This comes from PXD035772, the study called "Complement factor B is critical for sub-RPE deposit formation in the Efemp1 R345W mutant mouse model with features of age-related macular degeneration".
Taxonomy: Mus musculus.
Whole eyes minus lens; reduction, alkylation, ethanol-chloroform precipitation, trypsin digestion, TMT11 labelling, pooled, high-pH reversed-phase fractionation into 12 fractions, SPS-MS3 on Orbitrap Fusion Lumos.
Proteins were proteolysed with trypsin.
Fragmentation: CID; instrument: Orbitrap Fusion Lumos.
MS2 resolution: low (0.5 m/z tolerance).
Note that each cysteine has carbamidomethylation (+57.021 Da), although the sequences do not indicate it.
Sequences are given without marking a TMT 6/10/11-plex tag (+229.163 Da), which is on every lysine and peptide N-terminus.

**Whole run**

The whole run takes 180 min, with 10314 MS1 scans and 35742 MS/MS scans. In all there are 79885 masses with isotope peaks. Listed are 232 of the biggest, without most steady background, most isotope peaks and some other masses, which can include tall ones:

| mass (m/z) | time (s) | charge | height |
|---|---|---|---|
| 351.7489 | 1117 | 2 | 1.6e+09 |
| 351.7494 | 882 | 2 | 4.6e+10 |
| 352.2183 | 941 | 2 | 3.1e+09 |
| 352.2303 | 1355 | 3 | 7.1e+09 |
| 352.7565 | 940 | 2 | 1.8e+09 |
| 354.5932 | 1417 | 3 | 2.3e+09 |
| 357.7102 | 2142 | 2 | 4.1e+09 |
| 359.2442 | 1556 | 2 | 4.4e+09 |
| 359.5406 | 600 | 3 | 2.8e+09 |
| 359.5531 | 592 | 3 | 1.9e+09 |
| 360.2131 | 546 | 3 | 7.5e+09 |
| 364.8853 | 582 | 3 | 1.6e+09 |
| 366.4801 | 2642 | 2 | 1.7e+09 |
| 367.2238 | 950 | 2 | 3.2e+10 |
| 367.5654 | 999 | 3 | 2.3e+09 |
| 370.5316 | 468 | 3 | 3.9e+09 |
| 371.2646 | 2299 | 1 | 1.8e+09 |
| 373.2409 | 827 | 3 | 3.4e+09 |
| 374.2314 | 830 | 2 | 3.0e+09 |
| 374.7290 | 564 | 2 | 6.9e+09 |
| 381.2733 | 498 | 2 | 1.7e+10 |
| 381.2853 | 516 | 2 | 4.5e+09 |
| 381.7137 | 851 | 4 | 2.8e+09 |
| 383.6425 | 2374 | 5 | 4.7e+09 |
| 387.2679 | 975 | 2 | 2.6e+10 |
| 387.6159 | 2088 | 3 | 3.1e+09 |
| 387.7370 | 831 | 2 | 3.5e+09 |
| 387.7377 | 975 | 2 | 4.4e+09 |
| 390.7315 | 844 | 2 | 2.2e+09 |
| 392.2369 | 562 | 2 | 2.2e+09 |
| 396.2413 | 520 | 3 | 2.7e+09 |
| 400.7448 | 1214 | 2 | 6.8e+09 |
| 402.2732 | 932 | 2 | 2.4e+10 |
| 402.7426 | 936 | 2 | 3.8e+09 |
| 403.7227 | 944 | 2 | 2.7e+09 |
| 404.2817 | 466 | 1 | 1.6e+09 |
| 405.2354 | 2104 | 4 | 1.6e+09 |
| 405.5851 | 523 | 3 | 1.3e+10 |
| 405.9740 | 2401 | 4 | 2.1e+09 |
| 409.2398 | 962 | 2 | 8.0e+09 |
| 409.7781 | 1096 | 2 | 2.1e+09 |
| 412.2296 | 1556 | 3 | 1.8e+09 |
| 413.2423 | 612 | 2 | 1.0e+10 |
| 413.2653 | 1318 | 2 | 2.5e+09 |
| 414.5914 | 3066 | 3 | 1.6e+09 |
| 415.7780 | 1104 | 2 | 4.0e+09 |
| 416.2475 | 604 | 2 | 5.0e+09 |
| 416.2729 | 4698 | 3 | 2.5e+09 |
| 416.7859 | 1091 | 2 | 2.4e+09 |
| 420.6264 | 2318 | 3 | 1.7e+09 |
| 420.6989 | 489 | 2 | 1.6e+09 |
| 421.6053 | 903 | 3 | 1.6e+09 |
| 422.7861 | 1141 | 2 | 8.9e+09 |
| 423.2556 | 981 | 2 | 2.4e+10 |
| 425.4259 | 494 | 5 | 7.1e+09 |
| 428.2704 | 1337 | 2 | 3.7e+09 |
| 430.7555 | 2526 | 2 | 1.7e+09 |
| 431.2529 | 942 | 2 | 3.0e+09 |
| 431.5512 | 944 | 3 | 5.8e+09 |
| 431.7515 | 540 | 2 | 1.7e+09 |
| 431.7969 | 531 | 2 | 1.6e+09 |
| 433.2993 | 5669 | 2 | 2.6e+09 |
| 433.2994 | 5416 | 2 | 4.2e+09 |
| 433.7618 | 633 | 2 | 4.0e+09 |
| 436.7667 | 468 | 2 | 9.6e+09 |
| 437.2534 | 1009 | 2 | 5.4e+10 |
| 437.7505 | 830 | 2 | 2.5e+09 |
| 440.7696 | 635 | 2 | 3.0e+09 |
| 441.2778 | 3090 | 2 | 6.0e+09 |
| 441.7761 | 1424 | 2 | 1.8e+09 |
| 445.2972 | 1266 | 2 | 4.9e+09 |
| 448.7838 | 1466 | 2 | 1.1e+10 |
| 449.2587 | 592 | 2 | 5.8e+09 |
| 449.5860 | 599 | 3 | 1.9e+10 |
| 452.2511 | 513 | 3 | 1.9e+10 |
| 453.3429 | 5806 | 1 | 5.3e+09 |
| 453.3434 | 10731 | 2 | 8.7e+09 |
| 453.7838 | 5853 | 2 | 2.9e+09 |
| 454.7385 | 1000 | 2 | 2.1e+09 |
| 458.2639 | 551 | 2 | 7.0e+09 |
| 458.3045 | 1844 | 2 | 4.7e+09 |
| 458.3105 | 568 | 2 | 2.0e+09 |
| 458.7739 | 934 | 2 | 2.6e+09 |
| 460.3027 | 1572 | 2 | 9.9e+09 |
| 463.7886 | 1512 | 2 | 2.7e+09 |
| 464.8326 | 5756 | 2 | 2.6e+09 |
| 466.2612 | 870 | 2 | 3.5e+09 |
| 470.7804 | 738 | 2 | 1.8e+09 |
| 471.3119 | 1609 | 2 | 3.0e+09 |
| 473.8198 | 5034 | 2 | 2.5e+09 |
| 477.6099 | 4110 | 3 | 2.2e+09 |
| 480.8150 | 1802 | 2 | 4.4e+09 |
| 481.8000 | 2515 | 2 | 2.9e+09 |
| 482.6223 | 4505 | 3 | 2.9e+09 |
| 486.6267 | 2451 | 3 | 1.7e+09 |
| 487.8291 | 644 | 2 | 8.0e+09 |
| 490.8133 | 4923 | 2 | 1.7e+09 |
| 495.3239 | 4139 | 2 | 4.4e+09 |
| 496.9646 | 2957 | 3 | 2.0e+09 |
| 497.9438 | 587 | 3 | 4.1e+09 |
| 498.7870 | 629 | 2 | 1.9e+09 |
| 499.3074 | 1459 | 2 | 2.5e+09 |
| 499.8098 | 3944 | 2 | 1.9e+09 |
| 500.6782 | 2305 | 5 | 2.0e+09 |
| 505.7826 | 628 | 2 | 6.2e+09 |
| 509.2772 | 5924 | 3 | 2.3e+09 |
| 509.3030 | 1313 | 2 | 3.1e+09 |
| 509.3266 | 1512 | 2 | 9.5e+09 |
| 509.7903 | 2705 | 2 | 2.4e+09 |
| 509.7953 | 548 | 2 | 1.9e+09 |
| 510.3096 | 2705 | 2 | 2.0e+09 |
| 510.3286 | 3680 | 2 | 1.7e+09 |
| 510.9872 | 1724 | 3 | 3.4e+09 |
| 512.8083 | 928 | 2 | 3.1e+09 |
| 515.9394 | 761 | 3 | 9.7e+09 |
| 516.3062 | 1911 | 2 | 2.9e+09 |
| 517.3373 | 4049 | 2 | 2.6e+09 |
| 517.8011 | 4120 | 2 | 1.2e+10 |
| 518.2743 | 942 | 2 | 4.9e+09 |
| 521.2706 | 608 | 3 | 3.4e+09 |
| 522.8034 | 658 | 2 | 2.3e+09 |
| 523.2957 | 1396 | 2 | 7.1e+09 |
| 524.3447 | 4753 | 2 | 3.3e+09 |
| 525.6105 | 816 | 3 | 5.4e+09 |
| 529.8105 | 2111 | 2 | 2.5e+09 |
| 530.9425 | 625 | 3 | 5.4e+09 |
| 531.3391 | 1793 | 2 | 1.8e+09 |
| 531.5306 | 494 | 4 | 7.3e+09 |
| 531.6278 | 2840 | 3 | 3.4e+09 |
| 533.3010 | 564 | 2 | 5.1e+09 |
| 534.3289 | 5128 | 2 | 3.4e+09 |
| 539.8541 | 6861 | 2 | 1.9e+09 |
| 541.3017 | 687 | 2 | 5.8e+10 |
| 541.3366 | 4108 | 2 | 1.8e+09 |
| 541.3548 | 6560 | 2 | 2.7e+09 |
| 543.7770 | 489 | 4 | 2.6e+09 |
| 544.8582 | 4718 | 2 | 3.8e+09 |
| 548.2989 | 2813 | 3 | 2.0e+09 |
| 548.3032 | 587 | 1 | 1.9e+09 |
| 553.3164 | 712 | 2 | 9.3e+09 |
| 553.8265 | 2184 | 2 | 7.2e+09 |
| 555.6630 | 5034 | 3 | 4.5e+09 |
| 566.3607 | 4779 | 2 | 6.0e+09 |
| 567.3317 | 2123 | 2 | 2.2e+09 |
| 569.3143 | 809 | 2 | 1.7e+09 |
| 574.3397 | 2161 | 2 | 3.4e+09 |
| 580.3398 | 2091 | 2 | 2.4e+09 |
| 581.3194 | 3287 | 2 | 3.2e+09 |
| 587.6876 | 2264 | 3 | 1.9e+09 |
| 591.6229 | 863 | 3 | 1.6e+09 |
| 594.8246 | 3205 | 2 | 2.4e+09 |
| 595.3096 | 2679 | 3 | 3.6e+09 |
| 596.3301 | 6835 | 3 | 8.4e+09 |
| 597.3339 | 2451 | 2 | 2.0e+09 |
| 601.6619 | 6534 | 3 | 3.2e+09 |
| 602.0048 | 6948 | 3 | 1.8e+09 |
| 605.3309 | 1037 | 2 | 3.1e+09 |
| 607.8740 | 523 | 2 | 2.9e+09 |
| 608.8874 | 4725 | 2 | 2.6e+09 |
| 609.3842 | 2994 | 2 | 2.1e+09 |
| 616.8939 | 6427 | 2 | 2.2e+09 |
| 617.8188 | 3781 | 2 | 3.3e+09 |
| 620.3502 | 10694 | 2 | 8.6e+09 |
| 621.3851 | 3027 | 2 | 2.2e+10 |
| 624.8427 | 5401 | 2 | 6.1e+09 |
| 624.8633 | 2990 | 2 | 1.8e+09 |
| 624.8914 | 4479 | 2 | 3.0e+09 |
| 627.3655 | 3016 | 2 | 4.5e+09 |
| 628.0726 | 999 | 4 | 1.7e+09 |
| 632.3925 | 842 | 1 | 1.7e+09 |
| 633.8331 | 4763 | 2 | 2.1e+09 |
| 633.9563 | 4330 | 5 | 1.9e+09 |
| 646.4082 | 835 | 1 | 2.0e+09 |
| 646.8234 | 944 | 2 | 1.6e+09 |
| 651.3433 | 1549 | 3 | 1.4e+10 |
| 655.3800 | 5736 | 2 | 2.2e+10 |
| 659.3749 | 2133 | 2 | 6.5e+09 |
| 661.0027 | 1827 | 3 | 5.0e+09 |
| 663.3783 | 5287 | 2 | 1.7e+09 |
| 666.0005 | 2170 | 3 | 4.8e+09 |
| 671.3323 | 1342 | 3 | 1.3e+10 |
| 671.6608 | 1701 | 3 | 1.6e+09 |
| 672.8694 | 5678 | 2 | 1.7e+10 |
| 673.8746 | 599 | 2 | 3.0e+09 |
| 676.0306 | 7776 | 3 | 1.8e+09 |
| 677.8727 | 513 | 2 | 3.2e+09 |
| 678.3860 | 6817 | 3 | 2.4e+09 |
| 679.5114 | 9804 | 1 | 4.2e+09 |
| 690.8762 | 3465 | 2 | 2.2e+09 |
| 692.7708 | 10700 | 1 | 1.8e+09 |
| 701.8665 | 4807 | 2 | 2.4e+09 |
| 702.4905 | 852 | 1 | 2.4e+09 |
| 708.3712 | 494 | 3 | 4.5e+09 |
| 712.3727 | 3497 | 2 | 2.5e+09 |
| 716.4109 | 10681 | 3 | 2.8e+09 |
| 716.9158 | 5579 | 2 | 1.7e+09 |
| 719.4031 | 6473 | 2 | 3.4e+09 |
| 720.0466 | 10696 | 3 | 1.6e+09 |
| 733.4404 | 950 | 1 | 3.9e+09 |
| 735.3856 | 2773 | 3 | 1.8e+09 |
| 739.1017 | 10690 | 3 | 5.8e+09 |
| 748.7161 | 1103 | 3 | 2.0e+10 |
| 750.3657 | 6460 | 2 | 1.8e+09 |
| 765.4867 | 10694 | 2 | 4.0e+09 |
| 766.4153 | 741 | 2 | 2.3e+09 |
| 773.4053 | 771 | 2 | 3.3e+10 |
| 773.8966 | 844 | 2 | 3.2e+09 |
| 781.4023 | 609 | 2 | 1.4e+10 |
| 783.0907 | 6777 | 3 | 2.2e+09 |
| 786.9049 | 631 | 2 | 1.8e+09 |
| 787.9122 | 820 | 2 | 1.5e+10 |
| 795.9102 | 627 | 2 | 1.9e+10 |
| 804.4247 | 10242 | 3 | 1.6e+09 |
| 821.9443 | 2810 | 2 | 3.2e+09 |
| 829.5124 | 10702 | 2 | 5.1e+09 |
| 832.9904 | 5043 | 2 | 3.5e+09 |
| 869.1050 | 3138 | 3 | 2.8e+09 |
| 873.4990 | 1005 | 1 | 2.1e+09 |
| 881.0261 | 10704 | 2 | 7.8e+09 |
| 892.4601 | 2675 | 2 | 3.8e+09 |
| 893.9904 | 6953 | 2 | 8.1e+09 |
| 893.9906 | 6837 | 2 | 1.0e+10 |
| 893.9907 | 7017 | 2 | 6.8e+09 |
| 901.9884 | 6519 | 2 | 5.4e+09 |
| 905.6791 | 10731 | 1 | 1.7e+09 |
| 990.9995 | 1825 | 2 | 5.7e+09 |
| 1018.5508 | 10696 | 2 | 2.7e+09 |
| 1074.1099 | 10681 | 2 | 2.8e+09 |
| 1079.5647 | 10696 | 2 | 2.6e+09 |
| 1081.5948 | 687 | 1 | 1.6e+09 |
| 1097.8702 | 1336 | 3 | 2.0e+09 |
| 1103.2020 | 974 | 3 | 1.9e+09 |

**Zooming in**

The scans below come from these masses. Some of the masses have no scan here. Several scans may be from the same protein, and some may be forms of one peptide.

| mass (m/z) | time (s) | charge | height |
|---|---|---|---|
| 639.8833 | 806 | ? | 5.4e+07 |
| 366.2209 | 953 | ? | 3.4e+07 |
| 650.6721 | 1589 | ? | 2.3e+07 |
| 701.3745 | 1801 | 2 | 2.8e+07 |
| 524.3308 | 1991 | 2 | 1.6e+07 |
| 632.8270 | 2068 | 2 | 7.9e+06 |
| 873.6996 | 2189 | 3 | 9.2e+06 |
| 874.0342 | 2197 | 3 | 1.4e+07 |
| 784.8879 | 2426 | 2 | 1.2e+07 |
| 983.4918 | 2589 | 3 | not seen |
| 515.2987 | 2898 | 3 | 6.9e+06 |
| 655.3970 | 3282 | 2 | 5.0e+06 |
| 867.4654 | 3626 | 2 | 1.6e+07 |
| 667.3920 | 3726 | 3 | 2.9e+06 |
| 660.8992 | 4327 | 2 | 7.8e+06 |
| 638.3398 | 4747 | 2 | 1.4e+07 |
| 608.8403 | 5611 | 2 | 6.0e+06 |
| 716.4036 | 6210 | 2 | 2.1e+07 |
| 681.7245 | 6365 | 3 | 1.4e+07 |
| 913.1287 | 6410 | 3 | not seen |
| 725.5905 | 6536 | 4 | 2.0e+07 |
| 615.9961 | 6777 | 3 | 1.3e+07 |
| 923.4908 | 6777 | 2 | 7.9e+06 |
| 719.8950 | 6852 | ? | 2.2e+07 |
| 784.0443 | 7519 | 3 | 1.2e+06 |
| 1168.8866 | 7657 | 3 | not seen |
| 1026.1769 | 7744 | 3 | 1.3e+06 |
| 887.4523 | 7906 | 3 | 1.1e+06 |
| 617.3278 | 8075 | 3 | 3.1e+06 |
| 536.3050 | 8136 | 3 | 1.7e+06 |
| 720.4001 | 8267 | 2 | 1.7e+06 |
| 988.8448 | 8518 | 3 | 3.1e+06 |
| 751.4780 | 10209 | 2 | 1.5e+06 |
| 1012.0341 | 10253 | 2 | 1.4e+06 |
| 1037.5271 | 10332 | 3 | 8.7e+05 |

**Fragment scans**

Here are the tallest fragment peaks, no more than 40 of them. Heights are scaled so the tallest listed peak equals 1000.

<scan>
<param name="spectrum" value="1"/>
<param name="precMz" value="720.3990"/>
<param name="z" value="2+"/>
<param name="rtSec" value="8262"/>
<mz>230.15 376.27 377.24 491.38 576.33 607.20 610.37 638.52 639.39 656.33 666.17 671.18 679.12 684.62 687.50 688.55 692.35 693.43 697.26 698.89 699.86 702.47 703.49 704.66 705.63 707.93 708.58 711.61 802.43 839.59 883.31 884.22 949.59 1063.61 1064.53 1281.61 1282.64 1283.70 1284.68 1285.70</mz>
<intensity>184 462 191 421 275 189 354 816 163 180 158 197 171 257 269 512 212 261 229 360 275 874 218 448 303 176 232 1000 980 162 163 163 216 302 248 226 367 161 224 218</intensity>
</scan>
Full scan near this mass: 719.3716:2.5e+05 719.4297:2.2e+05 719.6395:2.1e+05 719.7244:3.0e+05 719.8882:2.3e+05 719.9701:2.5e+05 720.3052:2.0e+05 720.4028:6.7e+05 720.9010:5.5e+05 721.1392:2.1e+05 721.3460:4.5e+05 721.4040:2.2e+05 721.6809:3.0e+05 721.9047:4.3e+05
Peaks accounted for:
precursor-H2O²⁺: 711.61
y5: 802.43
b3: 638.52
y1: 376.27
b2: 491.38
a3: 610.37
y7: 1063.61
y3: 576.33
y4-H2O: 687.50
y6: 949.59
b1: 377.24
b3+i: 639.39
Peptide call: FNFPEAEK [0.99]
From: TBC1 domain family member 8 (Tbc1d8, Q9Z1A9)

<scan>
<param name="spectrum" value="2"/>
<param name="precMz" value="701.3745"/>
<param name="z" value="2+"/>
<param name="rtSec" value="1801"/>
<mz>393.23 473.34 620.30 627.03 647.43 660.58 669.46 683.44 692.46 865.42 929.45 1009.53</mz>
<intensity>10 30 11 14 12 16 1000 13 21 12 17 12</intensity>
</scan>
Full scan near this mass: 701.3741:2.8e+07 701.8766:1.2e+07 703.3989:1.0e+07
Peaks accounted for:
y2: 473.34
precursor-H2O²⁺: 692.46
b6: 929.45
b1: 393.23
Peptide call: YSM(ox)QSSPK [0.90]
From: Cathepsin D (Ctsd, P18242)

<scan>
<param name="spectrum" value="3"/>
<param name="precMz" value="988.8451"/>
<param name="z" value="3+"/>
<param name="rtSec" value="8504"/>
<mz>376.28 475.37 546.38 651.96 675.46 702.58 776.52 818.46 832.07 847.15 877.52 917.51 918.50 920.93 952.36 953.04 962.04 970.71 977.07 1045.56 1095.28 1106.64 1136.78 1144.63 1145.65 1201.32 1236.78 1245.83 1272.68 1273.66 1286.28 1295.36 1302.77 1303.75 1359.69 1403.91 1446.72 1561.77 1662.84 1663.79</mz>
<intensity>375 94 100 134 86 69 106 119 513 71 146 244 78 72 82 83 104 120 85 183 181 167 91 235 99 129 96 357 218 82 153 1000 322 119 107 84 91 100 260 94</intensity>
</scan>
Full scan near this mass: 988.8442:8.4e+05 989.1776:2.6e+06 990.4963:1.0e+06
Peaks accounted for:
b22²⁺: 1295.36
b13²⁺: 832.07
y1: 376.28
b21²⁺: 1245.83
y10: 1302.77
b13: 1662.84
b6: 917.51
b8: 1144.63
b9: 1272.68
b7: 1045.56
b18²⁺: 1095.28
y8: 1106.64
b22-H2O²⁺: 1286.28
y6: 877.52
y10²⁺: 651.96
b20-H2O²⁺: 1201.32
y10+i: 1303.75
b5: 818.46
b10: 1359.69
y5: 776.52
b12: 1561.77
y3: 546.38
b21-H2O²⁺: 1236.78
y2: 475.37
b13+i: 1663.79
b19-H2O²⁺: 1136.78
b11: 1446.72
y4: 675.46
y11: 1403.91
b9+i: 1273.66
b6+i: 918.50
b15-H2O²⁺: 920.93
y14²⁺: 847.15
y11²⁺: 702.58
Peptide call: ADCIEVQVQSSDTPVTQTTEAVK [0.99]
From: A-kinase anchor protein 12 (Akap12, Q9WTQ5)

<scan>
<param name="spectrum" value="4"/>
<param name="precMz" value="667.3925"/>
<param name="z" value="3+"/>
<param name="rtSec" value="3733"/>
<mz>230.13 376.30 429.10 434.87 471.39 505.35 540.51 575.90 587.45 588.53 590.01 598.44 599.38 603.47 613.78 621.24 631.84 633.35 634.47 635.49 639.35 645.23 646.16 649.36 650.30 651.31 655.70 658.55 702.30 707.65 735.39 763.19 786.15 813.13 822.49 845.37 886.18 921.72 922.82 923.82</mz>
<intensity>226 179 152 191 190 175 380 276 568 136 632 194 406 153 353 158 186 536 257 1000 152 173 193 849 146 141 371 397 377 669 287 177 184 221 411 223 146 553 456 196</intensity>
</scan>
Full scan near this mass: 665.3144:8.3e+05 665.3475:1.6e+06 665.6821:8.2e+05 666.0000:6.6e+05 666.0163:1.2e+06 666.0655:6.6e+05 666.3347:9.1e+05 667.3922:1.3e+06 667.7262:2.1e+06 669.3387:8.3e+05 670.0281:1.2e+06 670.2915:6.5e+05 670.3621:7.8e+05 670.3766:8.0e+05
Peaks accounted for:
y11²⁺: 707.65
b7²⁺: 590.01
b1: 587.45
y6: 921.72
b8²⁺: 633.35
y5: 822.49
b6²⁺: 540.51
y4: 735.39
b11²⁺: 813.13
b4²⁺: 434.87
y1: 376.30
y2: 505.35
b1+i: 588.53
Peptide call: KPPSPNVSTEEK [0.99]
From: Type II inositol 3,4-bisphosphate 4-phosphatase (Inpp4b, Q6P1Y8)

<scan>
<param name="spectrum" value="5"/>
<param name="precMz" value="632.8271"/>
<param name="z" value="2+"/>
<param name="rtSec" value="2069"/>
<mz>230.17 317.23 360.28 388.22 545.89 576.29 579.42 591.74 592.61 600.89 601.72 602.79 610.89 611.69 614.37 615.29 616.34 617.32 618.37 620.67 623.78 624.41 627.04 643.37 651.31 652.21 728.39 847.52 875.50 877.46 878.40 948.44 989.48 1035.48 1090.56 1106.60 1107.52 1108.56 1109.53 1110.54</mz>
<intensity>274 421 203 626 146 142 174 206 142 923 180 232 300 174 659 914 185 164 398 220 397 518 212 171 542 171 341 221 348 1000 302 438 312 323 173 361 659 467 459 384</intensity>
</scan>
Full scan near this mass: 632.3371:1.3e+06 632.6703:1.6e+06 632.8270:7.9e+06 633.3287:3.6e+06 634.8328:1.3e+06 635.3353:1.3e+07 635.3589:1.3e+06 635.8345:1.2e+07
Peaks accounted for:
y7: 877.46
b4: 614.37
b2: 388.22
y5: 651.31
y8: 948.44
b1: 317.23
precursor-H2O²⁺: 623.78
b6: 875.50
b5: 728.39
b7: 989.48
y7+i: 878.40
a2: 360.28
b8: 1090.56
y5+i: 652.21
Peptide call: SAPENFNTR [0.99]
From: Glypican-6 (Gpc6, Q9R087)

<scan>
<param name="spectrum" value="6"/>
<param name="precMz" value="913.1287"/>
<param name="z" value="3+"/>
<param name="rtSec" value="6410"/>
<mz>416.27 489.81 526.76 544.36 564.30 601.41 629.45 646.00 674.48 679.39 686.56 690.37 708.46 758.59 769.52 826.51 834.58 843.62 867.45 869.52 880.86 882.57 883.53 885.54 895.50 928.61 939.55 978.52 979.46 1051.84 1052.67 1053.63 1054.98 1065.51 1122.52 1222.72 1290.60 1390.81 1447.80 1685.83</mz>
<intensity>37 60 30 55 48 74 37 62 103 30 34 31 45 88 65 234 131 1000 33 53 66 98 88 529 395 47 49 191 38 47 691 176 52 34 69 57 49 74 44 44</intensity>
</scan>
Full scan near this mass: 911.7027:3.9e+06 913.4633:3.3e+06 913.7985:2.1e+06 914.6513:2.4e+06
Peaks accounted for: nothing assigned
Peptide call: unidentified

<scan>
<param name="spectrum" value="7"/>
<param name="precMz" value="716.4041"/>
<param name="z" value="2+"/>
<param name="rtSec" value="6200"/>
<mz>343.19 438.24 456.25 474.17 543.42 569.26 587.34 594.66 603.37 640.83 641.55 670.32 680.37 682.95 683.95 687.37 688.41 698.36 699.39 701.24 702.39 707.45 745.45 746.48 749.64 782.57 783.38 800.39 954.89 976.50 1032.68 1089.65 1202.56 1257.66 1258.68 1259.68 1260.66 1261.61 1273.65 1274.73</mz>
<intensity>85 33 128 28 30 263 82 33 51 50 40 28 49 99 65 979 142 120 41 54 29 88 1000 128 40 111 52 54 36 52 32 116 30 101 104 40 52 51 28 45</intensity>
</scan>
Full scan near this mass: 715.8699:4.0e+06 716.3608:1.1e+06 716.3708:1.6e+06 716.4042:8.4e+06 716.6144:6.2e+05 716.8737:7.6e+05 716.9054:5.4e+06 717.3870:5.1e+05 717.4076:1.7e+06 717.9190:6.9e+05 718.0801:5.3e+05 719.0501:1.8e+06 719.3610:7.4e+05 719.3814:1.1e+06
Peaks accounted for:
b5: 745.45
y6: 687.37
y6+i: 688.41
b2: 456.25
b5+i: 746.48
y10: 1089.65
b10: 1257.66
precursor-H2O²⁺: 707.45
b1: 343.19
y9: 976.50
b2-H2O: 438.24
b3: 543.42
y6-NH3: 670.32
Peptide call: LISSDPTNLSR [0.99]
From: Tubby-related protein 1 (Tulp1, Q9Z273)

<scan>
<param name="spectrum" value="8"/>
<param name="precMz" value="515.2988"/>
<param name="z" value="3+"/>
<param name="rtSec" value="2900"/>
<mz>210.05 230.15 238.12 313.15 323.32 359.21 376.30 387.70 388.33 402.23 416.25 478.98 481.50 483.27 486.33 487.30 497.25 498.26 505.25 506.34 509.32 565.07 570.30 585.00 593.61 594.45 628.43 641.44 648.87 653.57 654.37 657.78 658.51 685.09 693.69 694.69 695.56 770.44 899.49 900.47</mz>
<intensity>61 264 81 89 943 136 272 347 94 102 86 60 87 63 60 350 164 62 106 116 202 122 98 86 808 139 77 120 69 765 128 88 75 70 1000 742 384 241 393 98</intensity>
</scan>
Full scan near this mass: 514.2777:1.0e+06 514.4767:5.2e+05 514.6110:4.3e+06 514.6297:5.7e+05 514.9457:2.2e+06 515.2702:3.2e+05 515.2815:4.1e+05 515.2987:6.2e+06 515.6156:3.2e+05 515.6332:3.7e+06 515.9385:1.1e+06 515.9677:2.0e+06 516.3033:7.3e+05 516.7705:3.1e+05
Peaks accounted for:
y3²⁺: 323.32
y9²⁺: 593.61
b7: 899.49
y4²⁺: 387.70
y1: 376.30
b6: 770.44
precursor-H2O³⁺: 509.32
b1: 359.21
y8²⁺: 565.07
b5: 641.44
b4: 570.30
b7+i: 900.47
b9²⁺: 585.00
b2: 416.25
y3-NH3: 628.43
y6-H2O²⁺: 478.98
Peptide call: EGPGAEELRK [0.99]
From: Estradiol 17-beta-dehydrogenase 2 (Hsd17b2, P51658)

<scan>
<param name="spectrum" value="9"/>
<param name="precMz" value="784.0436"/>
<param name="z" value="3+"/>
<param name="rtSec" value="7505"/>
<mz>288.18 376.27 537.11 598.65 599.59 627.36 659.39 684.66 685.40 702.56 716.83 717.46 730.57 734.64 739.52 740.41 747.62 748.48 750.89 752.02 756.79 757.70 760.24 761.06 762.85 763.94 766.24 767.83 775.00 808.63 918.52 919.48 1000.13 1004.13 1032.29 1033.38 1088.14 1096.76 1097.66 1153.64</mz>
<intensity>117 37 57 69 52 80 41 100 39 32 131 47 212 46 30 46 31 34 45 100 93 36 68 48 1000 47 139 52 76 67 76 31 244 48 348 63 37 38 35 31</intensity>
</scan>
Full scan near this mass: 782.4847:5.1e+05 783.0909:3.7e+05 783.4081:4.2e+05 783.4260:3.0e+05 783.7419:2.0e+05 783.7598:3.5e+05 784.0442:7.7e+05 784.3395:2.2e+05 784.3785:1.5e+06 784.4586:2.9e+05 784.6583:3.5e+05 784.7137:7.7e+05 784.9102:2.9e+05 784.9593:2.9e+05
Peaks accounted for:
b15²⁺: 1032.29
b11²⁺: 766.24
b10²⁺: 716.83
y2: 288.18
y12²⁺: 752.02
y7: 918.52
b9²⁺: 659.39
y7+i: 919.48
Peptide call: SM(ox)NLRPEEDDVPW(kyn)EDLR [0.20] / SMNLRP(ox)EEDDVPW(kyn)EDLR [0.20]
Too few site-determining ions to place the modification firmly.
From: N-alpha-acetyltransferase 25, NatB auxiliary subunit (Naa25, Q8BWZ3), if the peptide is right

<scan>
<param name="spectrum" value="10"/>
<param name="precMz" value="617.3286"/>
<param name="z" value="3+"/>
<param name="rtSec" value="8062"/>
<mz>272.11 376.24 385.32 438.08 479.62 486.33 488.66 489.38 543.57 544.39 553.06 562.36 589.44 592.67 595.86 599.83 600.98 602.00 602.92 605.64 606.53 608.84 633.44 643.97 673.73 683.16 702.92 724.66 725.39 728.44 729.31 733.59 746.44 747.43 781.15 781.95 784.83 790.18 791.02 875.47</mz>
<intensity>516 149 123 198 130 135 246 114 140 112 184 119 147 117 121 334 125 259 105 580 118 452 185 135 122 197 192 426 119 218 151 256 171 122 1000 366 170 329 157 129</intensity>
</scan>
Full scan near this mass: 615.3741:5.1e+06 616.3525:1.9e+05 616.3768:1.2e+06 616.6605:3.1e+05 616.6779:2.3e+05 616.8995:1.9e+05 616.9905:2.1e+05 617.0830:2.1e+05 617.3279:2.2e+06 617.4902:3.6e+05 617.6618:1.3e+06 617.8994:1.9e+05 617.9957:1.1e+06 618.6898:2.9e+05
Peaks accounted for:
b12-H2O²⁺: 781.15
y2: 272.11
b11-H2O²⁺: 724.66
b12²⁺: 790.18
b11²⁺: 733.59
y8²⁺ or b7²⁺: 488.66
b5: 728.44
y7²⁺: 438.08
b10²⁺: 683.16
y5: 633.44
b8²⁺ or y9-H2O²⁺: 553.06
y6: 746.44
y4: 486.33
b6: 875.47
y3: 385.32
Peptide call: SPEGQFTQLM(ox)TLPR [0.99]
From: Phosphatidate cytidylyltransferase, mitochondrial (Tamm41, Q3TUH1)

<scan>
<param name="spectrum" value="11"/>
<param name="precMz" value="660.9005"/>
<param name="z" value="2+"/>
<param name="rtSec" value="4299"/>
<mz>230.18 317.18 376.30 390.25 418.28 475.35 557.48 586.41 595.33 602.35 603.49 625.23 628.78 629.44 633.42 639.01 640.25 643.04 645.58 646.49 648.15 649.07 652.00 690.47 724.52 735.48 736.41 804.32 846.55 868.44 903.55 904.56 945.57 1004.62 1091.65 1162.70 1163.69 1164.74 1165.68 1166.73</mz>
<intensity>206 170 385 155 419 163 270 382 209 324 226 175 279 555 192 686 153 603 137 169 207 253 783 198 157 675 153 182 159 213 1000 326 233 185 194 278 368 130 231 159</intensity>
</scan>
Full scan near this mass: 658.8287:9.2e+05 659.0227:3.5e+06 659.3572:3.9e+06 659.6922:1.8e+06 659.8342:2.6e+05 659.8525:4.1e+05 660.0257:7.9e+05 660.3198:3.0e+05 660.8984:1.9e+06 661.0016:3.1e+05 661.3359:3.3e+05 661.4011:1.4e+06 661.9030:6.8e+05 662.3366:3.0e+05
Peaks accounted for:
y6: 903.55
precursor-H2O²⁺: 652.00
y4: 735.48
b2: 418.28
y1: 376.30
b4: 586.41
y6+i: 904.56
b7: 945.57
y7: 1004.62
b1: 317.18
y2: 475.35
b6: 846.55
a2: 390.25
y4+i: 736.41
Peptide call: STPAPYVK [0.95]
From: Regulating synaptic membrane exocytosis protein 1 (Rims1, Q99NE5)

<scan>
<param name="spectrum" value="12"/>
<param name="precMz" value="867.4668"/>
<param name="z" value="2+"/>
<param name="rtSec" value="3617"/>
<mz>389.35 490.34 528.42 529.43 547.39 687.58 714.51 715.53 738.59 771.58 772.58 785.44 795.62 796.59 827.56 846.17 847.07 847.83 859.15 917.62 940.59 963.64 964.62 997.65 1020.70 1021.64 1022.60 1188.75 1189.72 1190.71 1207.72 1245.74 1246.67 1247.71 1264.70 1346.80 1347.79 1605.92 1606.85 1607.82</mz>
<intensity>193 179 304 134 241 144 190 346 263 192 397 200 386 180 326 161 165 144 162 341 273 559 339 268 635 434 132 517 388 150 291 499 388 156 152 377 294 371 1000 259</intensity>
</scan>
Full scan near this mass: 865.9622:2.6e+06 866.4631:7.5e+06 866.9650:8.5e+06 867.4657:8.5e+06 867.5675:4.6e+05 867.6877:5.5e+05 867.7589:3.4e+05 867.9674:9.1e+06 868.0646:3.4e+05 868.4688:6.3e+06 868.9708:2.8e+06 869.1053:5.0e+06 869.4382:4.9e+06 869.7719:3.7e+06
Peaks accounted for: nothing assigned
Peptide call: unknown

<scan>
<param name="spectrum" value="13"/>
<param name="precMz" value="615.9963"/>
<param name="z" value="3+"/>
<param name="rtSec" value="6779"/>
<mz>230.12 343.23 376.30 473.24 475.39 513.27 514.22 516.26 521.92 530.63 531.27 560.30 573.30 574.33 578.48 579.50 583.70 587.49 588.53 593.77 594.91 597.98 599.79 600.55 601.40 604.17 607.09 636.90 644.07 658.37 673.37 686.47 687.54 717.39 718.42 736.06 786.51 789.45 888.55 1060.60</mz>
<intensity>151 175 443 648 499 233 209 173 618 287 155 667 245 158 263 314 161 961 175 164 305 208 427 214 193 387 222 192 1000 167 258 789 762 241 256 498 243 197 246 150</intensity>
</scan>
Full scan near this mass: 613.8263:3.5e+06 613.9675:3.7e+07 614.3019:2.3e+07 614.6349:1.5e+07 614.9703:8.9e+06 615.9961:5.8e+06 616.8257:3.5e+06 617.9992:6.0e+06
Peaks accounted for:
b9²⁺: 644.07
b8²⁺: 587.49
y6: 560.30
y5: 473.24
b7-H2O²⁺: 521.92
b11²⁺: 736.06
y4: 376.30
b8-H2O²⁺: 578.48
y7: 673.37
y8: 786.51
b7: 1060.60
Peptide call: EIETQTELLSPGSGR [0.99]
From: Nectin-4 (Nectin4, Q8R007)

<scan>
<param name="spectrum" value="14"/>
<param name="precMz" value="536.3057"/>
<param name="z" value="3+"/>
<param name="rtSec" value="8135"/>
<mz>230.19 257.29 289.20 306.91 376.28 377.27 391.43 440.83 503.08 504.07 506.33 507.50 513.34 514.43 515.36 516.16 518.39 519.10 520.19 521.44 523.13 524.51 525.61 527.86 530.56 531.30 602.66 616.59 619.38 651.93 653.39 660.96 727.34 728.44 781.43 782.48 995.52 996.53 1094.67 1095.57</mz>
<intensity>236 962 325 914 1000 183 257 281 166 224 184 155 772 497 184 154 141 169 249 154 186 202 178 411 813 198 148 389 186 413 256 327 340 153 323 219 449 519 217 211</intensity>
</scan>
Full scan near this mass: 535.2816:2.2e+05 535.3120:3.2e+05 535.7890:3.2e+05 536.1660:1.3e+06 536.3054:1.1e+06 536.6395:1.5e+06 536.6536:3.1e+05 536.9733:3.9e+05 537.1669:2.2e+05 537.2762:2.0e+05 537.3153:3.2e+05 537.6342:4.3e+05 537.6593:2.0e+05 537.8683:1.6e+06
Peaks accounted for:
y1: 376.28
y2²⁺: 257.29
y3²⁺: 306.91
precursor-H2O³⁺: 530.56
y2: 513.34
b6: 995.52
b8²⁺: 616.59
y4: 727.34
b4: 781.43
b5²⁺: 440.83
b4²⁺: 391.43
b3: 653.39
b7: 1094.67
b2: 506.33
y1+i: 377.27
y4+i: 728.44
Peptide call: EFFQVDVHK [0.99]
From: Glycogen debranching enzyme (Agl, F8VPN4)

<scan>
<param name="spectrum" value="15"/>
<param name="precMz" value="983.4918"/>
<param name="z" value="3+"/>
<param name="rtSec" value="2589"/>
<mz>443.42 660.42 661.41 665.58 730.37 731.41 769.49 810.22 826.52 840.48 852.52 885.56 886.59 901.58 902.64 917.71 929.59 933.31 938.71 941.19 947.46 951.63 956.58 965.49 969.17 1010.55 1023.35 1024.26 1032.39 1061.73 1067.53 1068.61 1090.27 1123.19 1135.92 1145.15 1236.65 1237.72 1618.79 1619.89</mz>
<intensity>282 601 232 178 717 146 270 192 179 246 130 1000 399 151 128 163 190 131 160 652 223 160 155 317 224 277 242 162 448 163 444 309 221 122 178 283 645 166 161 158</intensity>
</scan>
Peaks accounted for: nothing assigned
Peptide call: no confident match

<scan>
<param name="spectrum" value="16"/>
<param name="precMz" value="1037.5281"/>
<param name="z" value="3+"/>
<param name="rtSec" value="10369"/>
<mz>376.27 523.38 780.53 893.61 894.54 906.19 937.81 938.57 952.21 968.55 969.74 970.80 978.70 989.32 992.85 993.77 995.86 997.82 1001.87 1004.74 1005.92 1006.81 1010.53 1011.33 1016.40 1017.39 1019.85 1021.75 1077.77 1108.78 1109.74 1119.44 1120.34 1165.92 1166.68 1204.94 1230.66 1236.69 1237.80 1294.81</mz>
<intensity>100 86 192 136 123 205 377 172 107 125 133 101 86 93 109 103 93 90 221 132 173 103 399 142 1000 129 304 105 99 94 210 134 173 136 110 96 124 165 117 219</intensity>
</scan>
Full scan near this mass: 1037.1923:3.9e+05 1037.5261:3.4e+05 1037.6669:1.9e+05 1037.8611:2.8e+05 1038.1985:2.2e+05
Peaks accounted for:
b15²⁺: 937.81
b16²⁺: 1001.87
y4: 780.53
y8: 1236.69
b19²⁺: 1165.92
y5: 893.61
b10: 1230.66
y8+i: 1237.80
y6: 1021.75
y1: 376.27
y7: 1108.78
y2: 523.38
Peptide call: RVEGTASSNVFSM(ox)FDQSQIQEFK with an M+1 precursor [0.80] / RVEGTASSN(deam)VFSM(ox)FDQSQIQEFK [0.05]
Either deamidation, or the instrument picked a heavier isotope.
From: Myosin regulatory light chain 10 (Myl10, Q62082)

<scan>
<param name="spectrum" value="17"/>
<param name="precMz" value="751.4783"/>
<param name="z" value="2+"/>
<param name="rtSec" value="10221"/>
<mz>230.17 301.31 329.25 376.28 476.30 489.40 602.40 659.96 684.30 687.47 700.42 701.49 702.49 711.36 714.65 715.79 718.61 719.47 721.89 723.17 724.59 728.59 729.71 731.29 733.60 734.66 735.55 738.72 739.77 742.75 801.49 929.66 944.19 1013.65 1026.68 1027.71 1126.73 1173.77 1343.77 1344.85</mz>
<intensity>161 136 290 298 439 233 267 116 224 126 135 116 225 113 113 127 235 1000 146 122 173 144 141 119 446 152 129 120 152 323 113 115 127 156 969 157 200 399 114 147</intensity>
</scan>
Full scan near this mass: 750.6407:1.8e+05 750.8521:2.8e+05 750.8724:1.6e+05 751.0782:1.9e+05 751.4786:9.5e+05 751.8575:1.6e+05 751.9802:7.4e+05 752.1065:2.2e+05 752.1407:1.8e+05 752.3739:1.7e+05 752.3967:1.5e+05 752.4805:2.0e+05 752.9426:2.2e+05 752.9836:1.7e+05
Peaks accounted for:
y7: 1026.68
b2: 476.30
y8: 1173.77
precursor-H2O²⁺: 742.75
y1: 376.28
b1: 329.25
y2: 489.40
y4: 702.49
b8: 1126.73
y7+i: 1027.71
b7: 1013.65
a1: 301.31
b4: 701.49
y6: 929.66
y5: 801.49
Peptide call: VFPQVNVIK [0.99]
From: Alpha-N-acetylglucosaminidase (Naglu, O88325)

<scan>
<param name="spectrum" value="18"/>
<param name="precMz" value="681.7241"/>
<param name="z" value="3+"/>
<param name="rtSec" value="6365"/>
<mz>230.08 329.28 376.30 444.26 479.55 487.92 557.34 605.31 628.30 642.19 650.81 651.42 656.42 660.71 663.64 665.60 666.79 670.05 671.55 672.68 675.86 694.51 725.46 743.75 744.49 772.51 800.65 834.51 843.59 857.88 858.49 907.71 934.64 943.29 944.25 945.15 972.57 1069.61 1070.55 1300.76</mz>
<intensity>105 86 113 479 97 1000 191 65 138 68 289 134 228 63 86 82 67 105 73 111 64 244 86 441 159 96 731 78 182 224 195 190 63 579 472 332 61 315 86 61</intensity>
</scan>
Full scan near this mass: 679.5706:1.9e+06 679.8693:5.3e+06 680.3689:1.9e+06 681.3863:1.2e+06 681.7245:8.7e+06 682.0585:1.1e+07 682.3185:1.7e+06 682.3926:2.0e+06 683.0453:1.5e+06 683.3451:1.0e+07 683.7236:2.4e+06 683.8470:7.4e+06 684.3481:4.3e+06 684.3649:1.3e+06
Peaks accounted for:
y7²⁺: 487.92
y14²⁺: 800.65
b2: 444.26
y13²⁺: 743.75
b9: 1069.61
y11²⁺: 650.81
y12²⁺: 694.51
b4: 656.42
y15²⁺: 857.88
b3: 557.34
y6-NH3: 843.59
y1: 376.30
y5-NH3: 772.51
b1: 329.28
b9+i: 1070.55
b5-H2O: 725.46
b15²⁺: 834.51
precursor-H2O³⁺: 675.86
y11: 1300.76
Peptide call: VDIVSPGGDNAGSLRK [0.90]
From: G protein-regulated inducer of neurite outgrowth 1 (Gprin1, Q3UNH4)

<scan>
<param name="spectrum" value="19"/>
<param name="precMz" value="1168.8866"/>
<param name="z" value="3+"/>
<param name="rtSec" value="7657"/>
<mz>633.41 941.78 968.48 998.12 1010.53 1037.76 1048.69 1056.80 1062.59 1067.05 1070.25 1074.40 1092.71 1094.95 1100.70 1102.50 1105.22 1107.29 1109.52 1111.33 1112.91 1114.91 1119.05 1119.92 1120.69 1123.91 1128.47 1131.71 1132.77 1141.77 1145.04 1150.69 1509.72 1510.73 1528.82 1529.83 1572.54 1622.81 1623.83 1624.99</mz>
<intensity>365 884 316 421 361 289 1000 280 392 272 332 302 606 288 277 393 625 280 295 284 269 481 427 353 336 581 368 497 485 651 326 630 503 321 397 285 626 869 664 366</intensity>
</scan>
Peaks accounted for:
b19²⁺: 1048.69
y20²⁺: 941.78
b14: 1622.81
b14+i: 1623.83
b13: 1509.72
y21²⁺: 998.12
y11: 1062.59
y6: 633.41
b13+i: 1510.73
Peptide call: QSGVANEGTDTGYLPASSMSSATSGTALSQEGGR with an M+1 precursor [0.60]
From: Rho guanine nucleotide exchange factor 12 (Arhgef12, Q8R4H2), if the peptide is right

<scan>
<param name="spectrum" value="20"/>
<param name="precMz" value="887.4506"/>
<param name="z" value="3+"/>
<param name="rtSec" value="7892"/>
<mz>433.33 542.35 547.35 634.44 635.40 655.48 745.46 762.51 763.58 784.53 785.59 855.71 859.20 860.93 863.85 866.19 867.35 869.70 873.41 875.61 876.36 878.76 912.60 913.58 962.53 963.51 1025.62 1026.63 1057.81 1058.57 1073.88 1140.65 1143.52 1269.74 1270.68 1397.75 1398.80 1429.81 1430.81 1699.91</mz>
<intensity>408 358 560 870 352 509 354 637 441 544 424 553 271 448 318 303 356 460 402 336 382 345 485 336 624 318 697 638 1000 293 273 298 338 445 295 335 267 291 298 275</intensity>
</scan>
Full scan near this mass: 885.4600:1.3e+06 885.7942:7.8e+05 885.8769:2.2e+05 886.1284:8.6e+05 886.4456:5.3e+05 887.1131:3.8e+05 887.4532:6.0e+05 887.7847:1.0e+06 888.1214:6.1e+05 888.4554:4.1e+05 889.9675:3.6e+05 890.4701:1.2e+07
Peaks accounted for:
b17²⁺: 1057.81
y4: 634.44
b7: 1025.62
y5: 762.51
y7: 962.53
y3: 547.35
b5: 784.53
b4: 655.48
b6: 912.60
b9: 1269.74
y2: 433.33
b3: 542.35
y5-NH3: 745.46
y4+i: 635.40
b6+i: 913.58
b10: 1397.75
y7+i: 963.51
b8: 1140.65
b9+i: 1270.68
b10+i: 1398.80
Peptide call: QLALEQLDEQDGEAEQSNGK [0.99]
From: Ubiquitin carboxyl-terminal hydrolase 48 (Usp48, Q3V0C5)

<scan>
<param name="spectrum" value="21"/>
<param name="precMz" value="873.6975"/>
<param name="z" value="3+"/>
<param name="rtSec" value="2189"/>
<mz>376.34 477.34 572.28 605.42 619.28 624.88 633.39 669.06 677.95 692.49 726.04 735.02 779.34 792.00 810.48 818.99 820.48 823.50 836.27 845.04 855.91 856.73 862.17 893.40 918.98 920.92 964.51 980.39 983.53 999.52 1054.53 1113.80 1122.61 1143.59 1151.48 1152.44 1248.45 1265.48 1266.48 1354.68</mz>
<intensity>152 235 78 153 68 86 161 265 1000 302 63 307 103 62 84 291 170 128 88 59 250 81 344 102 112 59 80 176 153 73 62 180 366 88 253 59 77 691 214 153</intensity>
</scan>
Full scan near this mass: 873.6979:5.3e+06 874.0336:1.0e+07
Peaks accounted for:
y9²⁺: 677.95
b11: 1265.48
b19²⁺: 1122.61
y10²⁺: 735.02
y4: 692.49
b14²⁺: 818.99
b10: 1151.48
y2: 477.34
b11+i: 1266.48
b8: 980.39
y12²⁺: 820.48
b11²⁺: 633.39
y6: 983.53
y9: 1354.68
y3: 605.42
y1: 376.34
y5: 823.50
b5: 779.34
b7: 893.40
y7: 1143.59
b6: 836.27
b16²⁺: 964.51
y7²⁺: 572.28
b11-NH3: 1248.45
b4: 619.28
y10-H2O²⁺: 726.04
y11²⁺: 792.00
y15²⁺: 920.92
b10+i: 1152.44
Peptide call: DGGCCGGSGNNPNCCMSQTK [0.99]
From: Xanthine dehydrogenase/oxidase (Xdh, Q00519)

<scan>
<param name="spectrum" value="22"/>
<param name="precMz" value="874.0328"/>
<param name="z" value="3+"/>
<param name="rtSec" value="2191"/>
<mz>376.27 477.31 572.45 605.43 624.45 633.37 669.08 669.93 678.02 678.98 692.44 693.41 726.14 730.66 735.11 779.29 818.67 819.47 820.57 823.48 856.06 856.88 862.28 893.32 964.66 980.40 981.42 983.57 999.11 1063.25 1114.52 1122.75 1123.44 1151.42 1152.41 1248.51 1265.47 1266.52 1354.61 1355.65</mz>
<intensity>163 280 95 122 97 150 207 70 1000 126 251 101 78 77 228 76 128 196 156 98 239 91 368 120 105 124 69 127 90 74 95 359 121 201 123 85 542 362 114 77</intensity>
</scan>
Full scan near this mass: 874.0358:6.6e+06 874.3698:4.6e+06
Peaks accounted for:
y9²⁺: 678.02
b11: 1265.47
b11+i: 1266.52
b19²⁺: 1122.75
y2: 477.31
y4: 692.44
y10²⁺: 735.11
b10: 1151.42
y1: 376.27
b11²⁺: 633.37
b14²⁺: 818.67
y6: 983.57
b8: 980.40
b10+i: 1152.41
y3: 605.43
b7: 893.32
y9: 1354.61
b16²⁺: 964.66
y4+i: 693.41
y5: 823.48
b11-H2O²⁺: 624.45
y7²⁺: 572.45
b17-H2O²⁺: 999.11
y9+i: 1355.65
b5: 779.29
b8+i: 981.42
Peptide call: DGGCCGGSGNNPNCCMSQTK with an M+1 precursor [0.90]
From: Xanthine dehydrogenase/oxidase (Xdh, Q00519)

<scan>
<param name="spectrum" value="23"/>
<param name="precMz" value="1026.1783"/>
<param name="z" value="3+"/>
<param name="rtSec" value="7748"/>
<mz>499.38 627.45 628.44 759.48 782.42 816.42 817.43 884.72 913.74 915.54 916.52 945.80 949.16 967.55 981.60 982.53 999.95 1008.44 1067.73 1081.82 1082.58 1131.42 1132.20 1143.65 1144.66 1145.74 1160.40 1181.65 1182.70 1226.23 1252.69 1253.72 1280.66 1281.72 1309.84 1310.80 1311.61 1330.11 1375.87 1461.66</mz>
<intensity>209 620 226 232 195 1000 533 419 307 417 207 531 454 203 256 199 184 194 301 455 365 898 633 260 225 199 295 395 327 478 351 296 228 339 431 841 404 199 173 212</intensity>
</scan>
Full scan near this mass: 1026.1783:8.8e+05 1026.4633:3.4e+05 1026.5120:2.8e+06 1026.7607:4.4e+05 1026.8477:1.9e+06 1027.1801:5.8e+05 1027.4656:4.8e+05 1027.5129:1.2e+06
Peaks accounted for:
y8: 816.42
b19²⁺: 1131.42
b4: 627.45
y8+i: 817.43
b18²⁺: 1081.82
b11: 1309.84
y16²⁺: 884.72
y9: 915.54
b9: 1181.65
b10: 1252.69
b9+i: 1182.70
b10+i: 1253.72
y11: 1143.65
b7: 981.60
y7: 759.48
y12: 1280.66
b4+i: 628.44
y11+i: 1144.66
b3: 499.38
y9+i: 916.52
b16²⁺: 967.55
b7+i: 982.53
y25-H2O²⁺: 1330.11
Peptide call: VAVQPQEAEAGPCETHDLVGPELTSGR [0.90]
From: Neurobeachin-like protein 2 (Nbeal2, Q6ZQA0)

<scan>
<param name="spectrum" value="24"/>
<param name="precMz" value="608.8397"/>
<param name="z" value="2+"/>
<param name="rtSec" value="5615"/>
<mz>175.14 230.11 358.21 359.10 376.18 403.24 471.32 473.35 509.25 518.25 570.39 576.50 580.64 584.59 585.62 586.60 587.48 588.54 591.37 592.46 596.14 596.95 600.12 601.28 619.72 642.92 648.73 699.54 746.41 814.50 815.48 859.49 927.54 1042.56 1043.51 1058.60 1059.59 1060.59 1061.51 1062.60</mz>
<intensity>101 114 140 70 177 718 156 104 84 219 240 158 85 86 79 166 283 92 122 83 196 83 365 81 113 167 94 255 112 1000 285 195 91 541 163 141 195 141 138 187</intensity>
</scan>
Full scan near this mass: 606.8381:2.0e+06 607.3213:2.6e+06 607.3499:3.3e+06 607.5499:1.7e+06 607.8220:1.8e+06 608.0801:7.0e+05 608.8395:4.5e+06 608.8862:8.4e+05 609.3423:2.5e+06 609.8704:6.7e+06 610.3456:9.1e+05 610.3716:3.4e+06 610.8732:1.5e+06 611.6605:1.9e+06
Peaks accounted for:
b5: 814.50
y3: 403.24
b7: 1042.56
precursor-H2O²⁺: 600.12
b5+i: 815.48
b4: 699.54
b3: 570.39
y4: 518.25
y7: 859.49
b7+i: 1043.51
b2: 471.32
b1: 358.21
y6: 746.41
y1: 175.14
b6: 927.54
Peptide call: QLVEDLDR [0.99]
From: Fibroblast growth factor receptor 3 (Fgfr3, Q61851) (or a close relative)

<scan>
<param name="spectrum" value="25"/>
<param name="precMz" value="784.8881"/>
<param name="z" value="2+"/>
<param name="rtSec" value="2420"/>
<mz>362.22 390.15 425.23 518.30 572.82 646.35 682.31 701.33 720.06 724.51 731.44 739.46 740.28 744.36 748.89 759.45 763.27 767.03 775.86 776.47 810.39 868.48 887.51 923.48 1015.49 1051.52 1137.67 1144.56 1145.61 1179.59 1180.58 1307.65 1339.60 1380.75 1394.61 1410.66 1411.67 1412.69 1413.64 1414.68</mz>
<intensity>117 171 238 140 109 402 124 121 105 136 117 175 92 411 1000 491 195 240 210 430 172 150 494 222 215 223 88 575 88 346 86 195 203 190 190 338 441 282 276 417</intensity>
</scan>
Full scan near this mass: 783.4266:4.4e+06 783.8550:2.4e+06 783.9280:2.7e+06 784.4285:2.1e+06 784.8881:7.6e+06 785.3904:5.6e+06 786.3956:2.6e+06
Peaks accounted for:
b7: 1144.56
b5: 887.51
b4: 759.45
b3: 646.35
y9: 1179.59
y3: 425.23
y8: 1051.52
y7: 923.48
b6: 1015.49
precursor-H2O²⁺: 775.86
b8: 1307.65
b9: 1394.61
y6: 810.39
b1: 390.15
b2: 518.30
y5: 682.31
a4: 731.44
a1: 362.22
b7+i: 1145.61
y9+i: 1180.58
Peptide call: CQQLQQEYSR [0.99]
From: CDK5 regulatory subunit-associated protein 3 (Cdk5rap3, Q99LM2)

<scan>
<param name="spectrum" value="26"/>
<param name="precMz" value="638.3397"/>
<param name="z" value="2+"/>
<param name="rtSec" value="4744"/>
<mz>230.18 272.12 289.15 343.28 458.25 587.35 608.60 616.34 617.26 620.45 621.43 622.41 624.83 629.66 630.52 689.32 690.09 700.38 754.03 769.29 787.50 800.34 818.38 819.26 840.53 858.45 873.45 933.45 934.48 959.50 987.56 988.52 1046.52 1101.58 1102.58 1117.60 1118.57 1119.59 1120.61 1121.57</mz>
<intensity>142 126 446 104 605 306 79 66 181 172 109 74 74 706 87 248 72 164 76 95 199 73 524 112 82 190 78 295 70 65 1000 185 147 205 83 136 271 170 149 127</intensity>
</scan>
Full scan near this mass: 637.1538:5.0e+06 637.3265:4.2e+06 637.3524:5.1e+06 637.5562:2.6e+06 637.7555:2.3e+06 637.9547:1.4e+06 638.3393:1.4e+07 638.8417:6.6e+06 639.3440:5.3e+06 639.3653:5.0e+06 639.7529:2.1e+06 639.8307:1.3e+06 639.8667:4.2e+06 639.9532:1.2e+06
Peaks accounted for:
b7: 987.56
precursor-H2O²⁺: 629.66
b2: 458.25
y7: 818.38
y2: 289.15
b3: 587.35
y8: 933.45
y6: 689.32
b8: 1101.58
b5: 787.50
b6: 858.45
b7+i: 988.52
b4: 700.38
y2-NH3: 272.12
y7+i: 819.26
b1: 343.28
b8+i: 1102.58
b6-H2O: 840.53
y7-H2O: 800.34
y8+i: 934.48
a7: 959.50
Peptide call: LDELSAENR [0.99]
From: IQ motif and SEC7 domain-containing protein 3 (Iqsec3, Q3TES0)

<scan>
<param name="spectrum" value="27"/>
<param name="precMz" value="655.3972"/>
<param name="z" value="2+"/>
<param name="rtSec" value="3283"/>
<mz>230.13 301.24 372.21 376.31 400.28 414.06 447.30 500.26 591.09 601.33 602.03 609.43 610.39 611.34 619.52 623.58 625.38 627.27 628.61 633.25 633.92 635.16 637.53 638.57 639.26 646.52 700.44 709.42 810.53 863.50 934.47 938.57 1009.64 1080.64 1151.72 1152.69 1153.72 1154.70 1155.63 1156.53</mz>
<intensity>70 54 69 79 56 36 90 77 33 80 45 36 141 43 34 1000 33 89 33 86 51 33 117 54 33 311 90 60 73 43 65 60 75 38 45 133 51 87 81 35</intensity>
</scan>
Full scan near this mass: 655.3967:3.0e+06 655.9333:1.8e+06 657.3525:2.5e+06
Peaks accounted for:
precursor-H2O²⁺: 646.52
y3: 610.39
y2: 447.30
b5: 700.44
b4: 601.33
y1: 376.31
b3: 500.26
y7: 1009.64
y5: 810.53
b2: 372.21
b7: 934.47
y6: 938.57
y4: 709.42
b1: 301.24
b6: 863.50
y3+i: 611.34
Peptide call: AAQTVYAK [0.99]
From: Tubby-related protein 1 (Tulp1, Q9Z273)

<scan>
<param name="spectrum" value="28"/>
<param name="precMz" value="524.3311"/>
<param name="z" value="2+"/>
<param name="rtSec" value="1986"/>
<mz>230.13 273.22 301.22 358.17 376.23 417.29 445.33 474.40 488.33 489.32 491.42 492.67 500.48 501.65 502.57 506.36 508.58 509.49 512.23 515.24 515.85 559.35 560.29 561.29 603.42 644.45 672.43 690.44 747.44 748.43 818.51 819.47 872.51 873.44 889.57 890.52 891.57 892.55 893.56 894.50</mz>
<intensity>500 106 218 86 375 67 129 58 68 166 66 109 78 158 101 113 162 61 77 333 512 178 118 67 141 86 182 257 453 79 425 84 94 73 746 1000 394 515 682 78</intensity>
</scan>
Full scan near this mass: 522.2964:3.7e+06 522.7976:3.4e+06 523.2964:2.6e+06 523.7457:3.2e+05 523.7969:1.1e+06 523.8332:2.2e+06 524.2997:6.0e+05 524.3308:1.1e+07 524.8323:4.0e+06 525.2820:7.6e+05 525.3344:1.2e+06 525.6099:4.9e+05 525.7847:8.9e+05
Peaks accounted for:
y6: 747.44
y1: 376.23
precursor-H2O²⁺: 515.24
y5: 690.44
b1: 301.22
b6: 672.43
b5: 559.35
y2: 489.32
y4: 603.42
b3: 445.33
a1: 273.22
a6: 644.45
b2: 358.17
y6+i: 748.43
a3: 417.29
a4: 474.40
Peptide call: AGSGGLK [0.99]
From: Collagen alpha-1(XI) chain (Col11a1, Q61245)

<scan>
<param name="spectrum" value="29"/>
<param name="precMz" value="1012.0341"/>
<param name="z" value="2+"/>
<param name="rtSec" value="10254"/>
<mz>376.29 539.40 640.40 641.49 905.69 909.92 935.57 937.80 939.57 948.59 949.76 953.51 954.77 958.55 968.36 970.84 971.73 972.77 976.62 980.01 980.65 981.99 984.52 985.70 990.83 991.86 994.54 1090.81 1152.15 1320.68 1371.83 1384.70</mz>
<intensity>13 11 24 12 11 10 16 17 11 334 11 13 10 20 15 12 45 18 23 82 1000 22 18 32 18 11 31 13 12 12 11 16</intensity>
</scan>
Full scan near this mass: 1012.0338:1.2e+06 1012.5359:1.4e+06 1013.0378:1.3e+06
Peaks accounted for:
y6: 994.54
y3: 640.40
y6-H2O: 976.62
y3+i: 641.49
Peptide call: M(ox)M(ox)ETFQQLITYK [0.90]
From: Ubiquitin-protein ligase E3A (Ube3a, O08759)

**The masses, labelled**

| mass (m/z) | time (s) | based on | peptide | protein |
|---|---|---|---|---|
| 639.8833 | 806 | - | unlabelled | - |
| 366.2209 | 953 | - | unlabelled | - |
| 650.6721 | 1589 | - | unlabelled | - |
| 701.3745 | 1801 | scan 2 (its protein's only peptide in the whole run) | YSM(ox)QSSPK | Ctsd (rests on one peptide) |
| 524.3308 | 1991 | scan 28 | AGSGGLK | Col11a1 |
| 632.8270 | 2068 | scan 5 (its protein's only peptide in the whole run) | SAPENFNTR | Gpc6 (rests on one peptide) |
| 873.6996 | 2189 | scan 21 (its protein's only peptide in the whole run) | DGGCCGGSGNNPNCCMSQTK | Xdh (rests on one peptide) |
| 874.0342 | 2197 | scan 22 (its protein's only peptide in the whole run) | DGGCCGGSGNNPNCCMSQTK with an M+1 precursor | Xdh (rests on one peptide) |
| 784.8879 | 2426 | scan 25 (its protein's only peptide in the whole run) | CQQLQQEYSR | Cdk5rap3 (rests on one peptide) |
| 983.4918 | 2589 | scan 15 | unlabelled | - |
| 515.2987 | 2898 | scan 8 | EGPGAEELRK | Hsd17b2 |
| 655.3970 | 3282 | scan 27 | AAQTVYAK | Tulp1 |
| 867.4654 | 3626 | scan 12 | unlabelled | - |
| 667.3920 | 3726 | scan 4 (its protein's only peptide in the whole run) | KPPSPNVSTEEK | Inpp4b (rests on one peptide) |
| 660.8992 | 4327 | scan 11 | STPAPYVK | Rims1 |
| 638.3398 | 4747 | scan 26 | LDELSAENR | Iqsec3 |
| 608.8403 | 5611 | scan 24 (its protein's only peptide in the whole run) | QLVEDLDR | Fgfr3 (or a close relative) (rests on one peptide) |
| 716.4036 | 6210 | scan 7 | LISSDPTNLSR | Tulp1 |
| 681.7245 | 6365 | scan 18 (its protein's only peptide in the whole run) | VDIVSPGGDNAGSLRK | Gprin1 (rests on one peptide) |
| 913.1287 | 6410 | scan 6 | unlabelled | - |
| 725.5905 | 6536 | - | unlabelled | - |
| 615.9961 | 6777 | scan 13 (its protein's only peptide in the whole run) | EIETQTELLSPGSGR | Nectin4 (rests on one peptide) |
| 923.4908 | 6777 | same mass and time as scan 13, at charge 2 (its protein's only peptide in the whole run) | EIETQTELLSPGSGR | Nectin4 (rests on one peptide) |
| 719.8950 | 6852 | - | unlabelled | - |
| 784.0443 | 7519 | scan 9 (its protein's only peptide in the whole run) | SM(ox)NLRPEEDDVPW(kyn)EDLR (only a guess) | Naa25, if the peptide is right (rests on one peptide) |
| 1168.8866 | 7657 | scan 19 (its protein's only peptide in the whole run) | QSGVANEGTDTGYLPASSMSSATSGTALSQEGGR with an M+1 precursor (uncertain) | Arhgef12, if the peptide is right (rests on one peptide) |
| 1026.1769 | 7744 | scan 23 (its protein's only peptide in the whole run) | VAVQPQEAEAGPCETHDLVGPELTSGR | Nbeal2 (rests on one peptide) |
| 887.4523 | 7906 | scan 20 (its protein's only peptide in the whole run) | QLALEQLDEQDGEAEQSNGK | Usp48 (rests on one peptide) |
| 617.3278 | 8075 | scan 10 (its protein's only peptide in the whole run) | SPEGQFTQLM(ox)TLPR | Tamm41 (rests on one peptide) |
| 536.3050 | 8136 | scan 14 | EFFQVDVHK | Agl |
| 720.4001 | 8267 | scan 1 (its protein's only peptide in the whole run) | FNFPEAEK | Tbc1d8 (rests on one peptide) |
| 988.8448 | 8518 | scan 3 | ADCIEVQVQSSDTPVTQTTEAVK | Akap12 |
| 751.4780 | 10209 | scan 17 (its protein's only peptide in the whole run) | VFPQVNVIK | Naglu (rests on one peptide) |
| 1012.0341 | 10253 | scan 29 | M(ox)M(ox)ETFQQLITYK | Ube3a |
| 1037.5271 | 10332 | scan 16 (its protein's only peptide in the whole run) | RVEGTASSNVFSM(ox)FDQSQIQEFK with an M+1 precursor (uncertain) | Myl10 (rests on one peptide) |

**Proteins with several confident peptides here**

- Scans 7 and 27: 2 peptides of Tubby-related protein 1 (Tulp1, Q9Z273). These scans cover residues 78-85 and 352-362 of its 543 residues.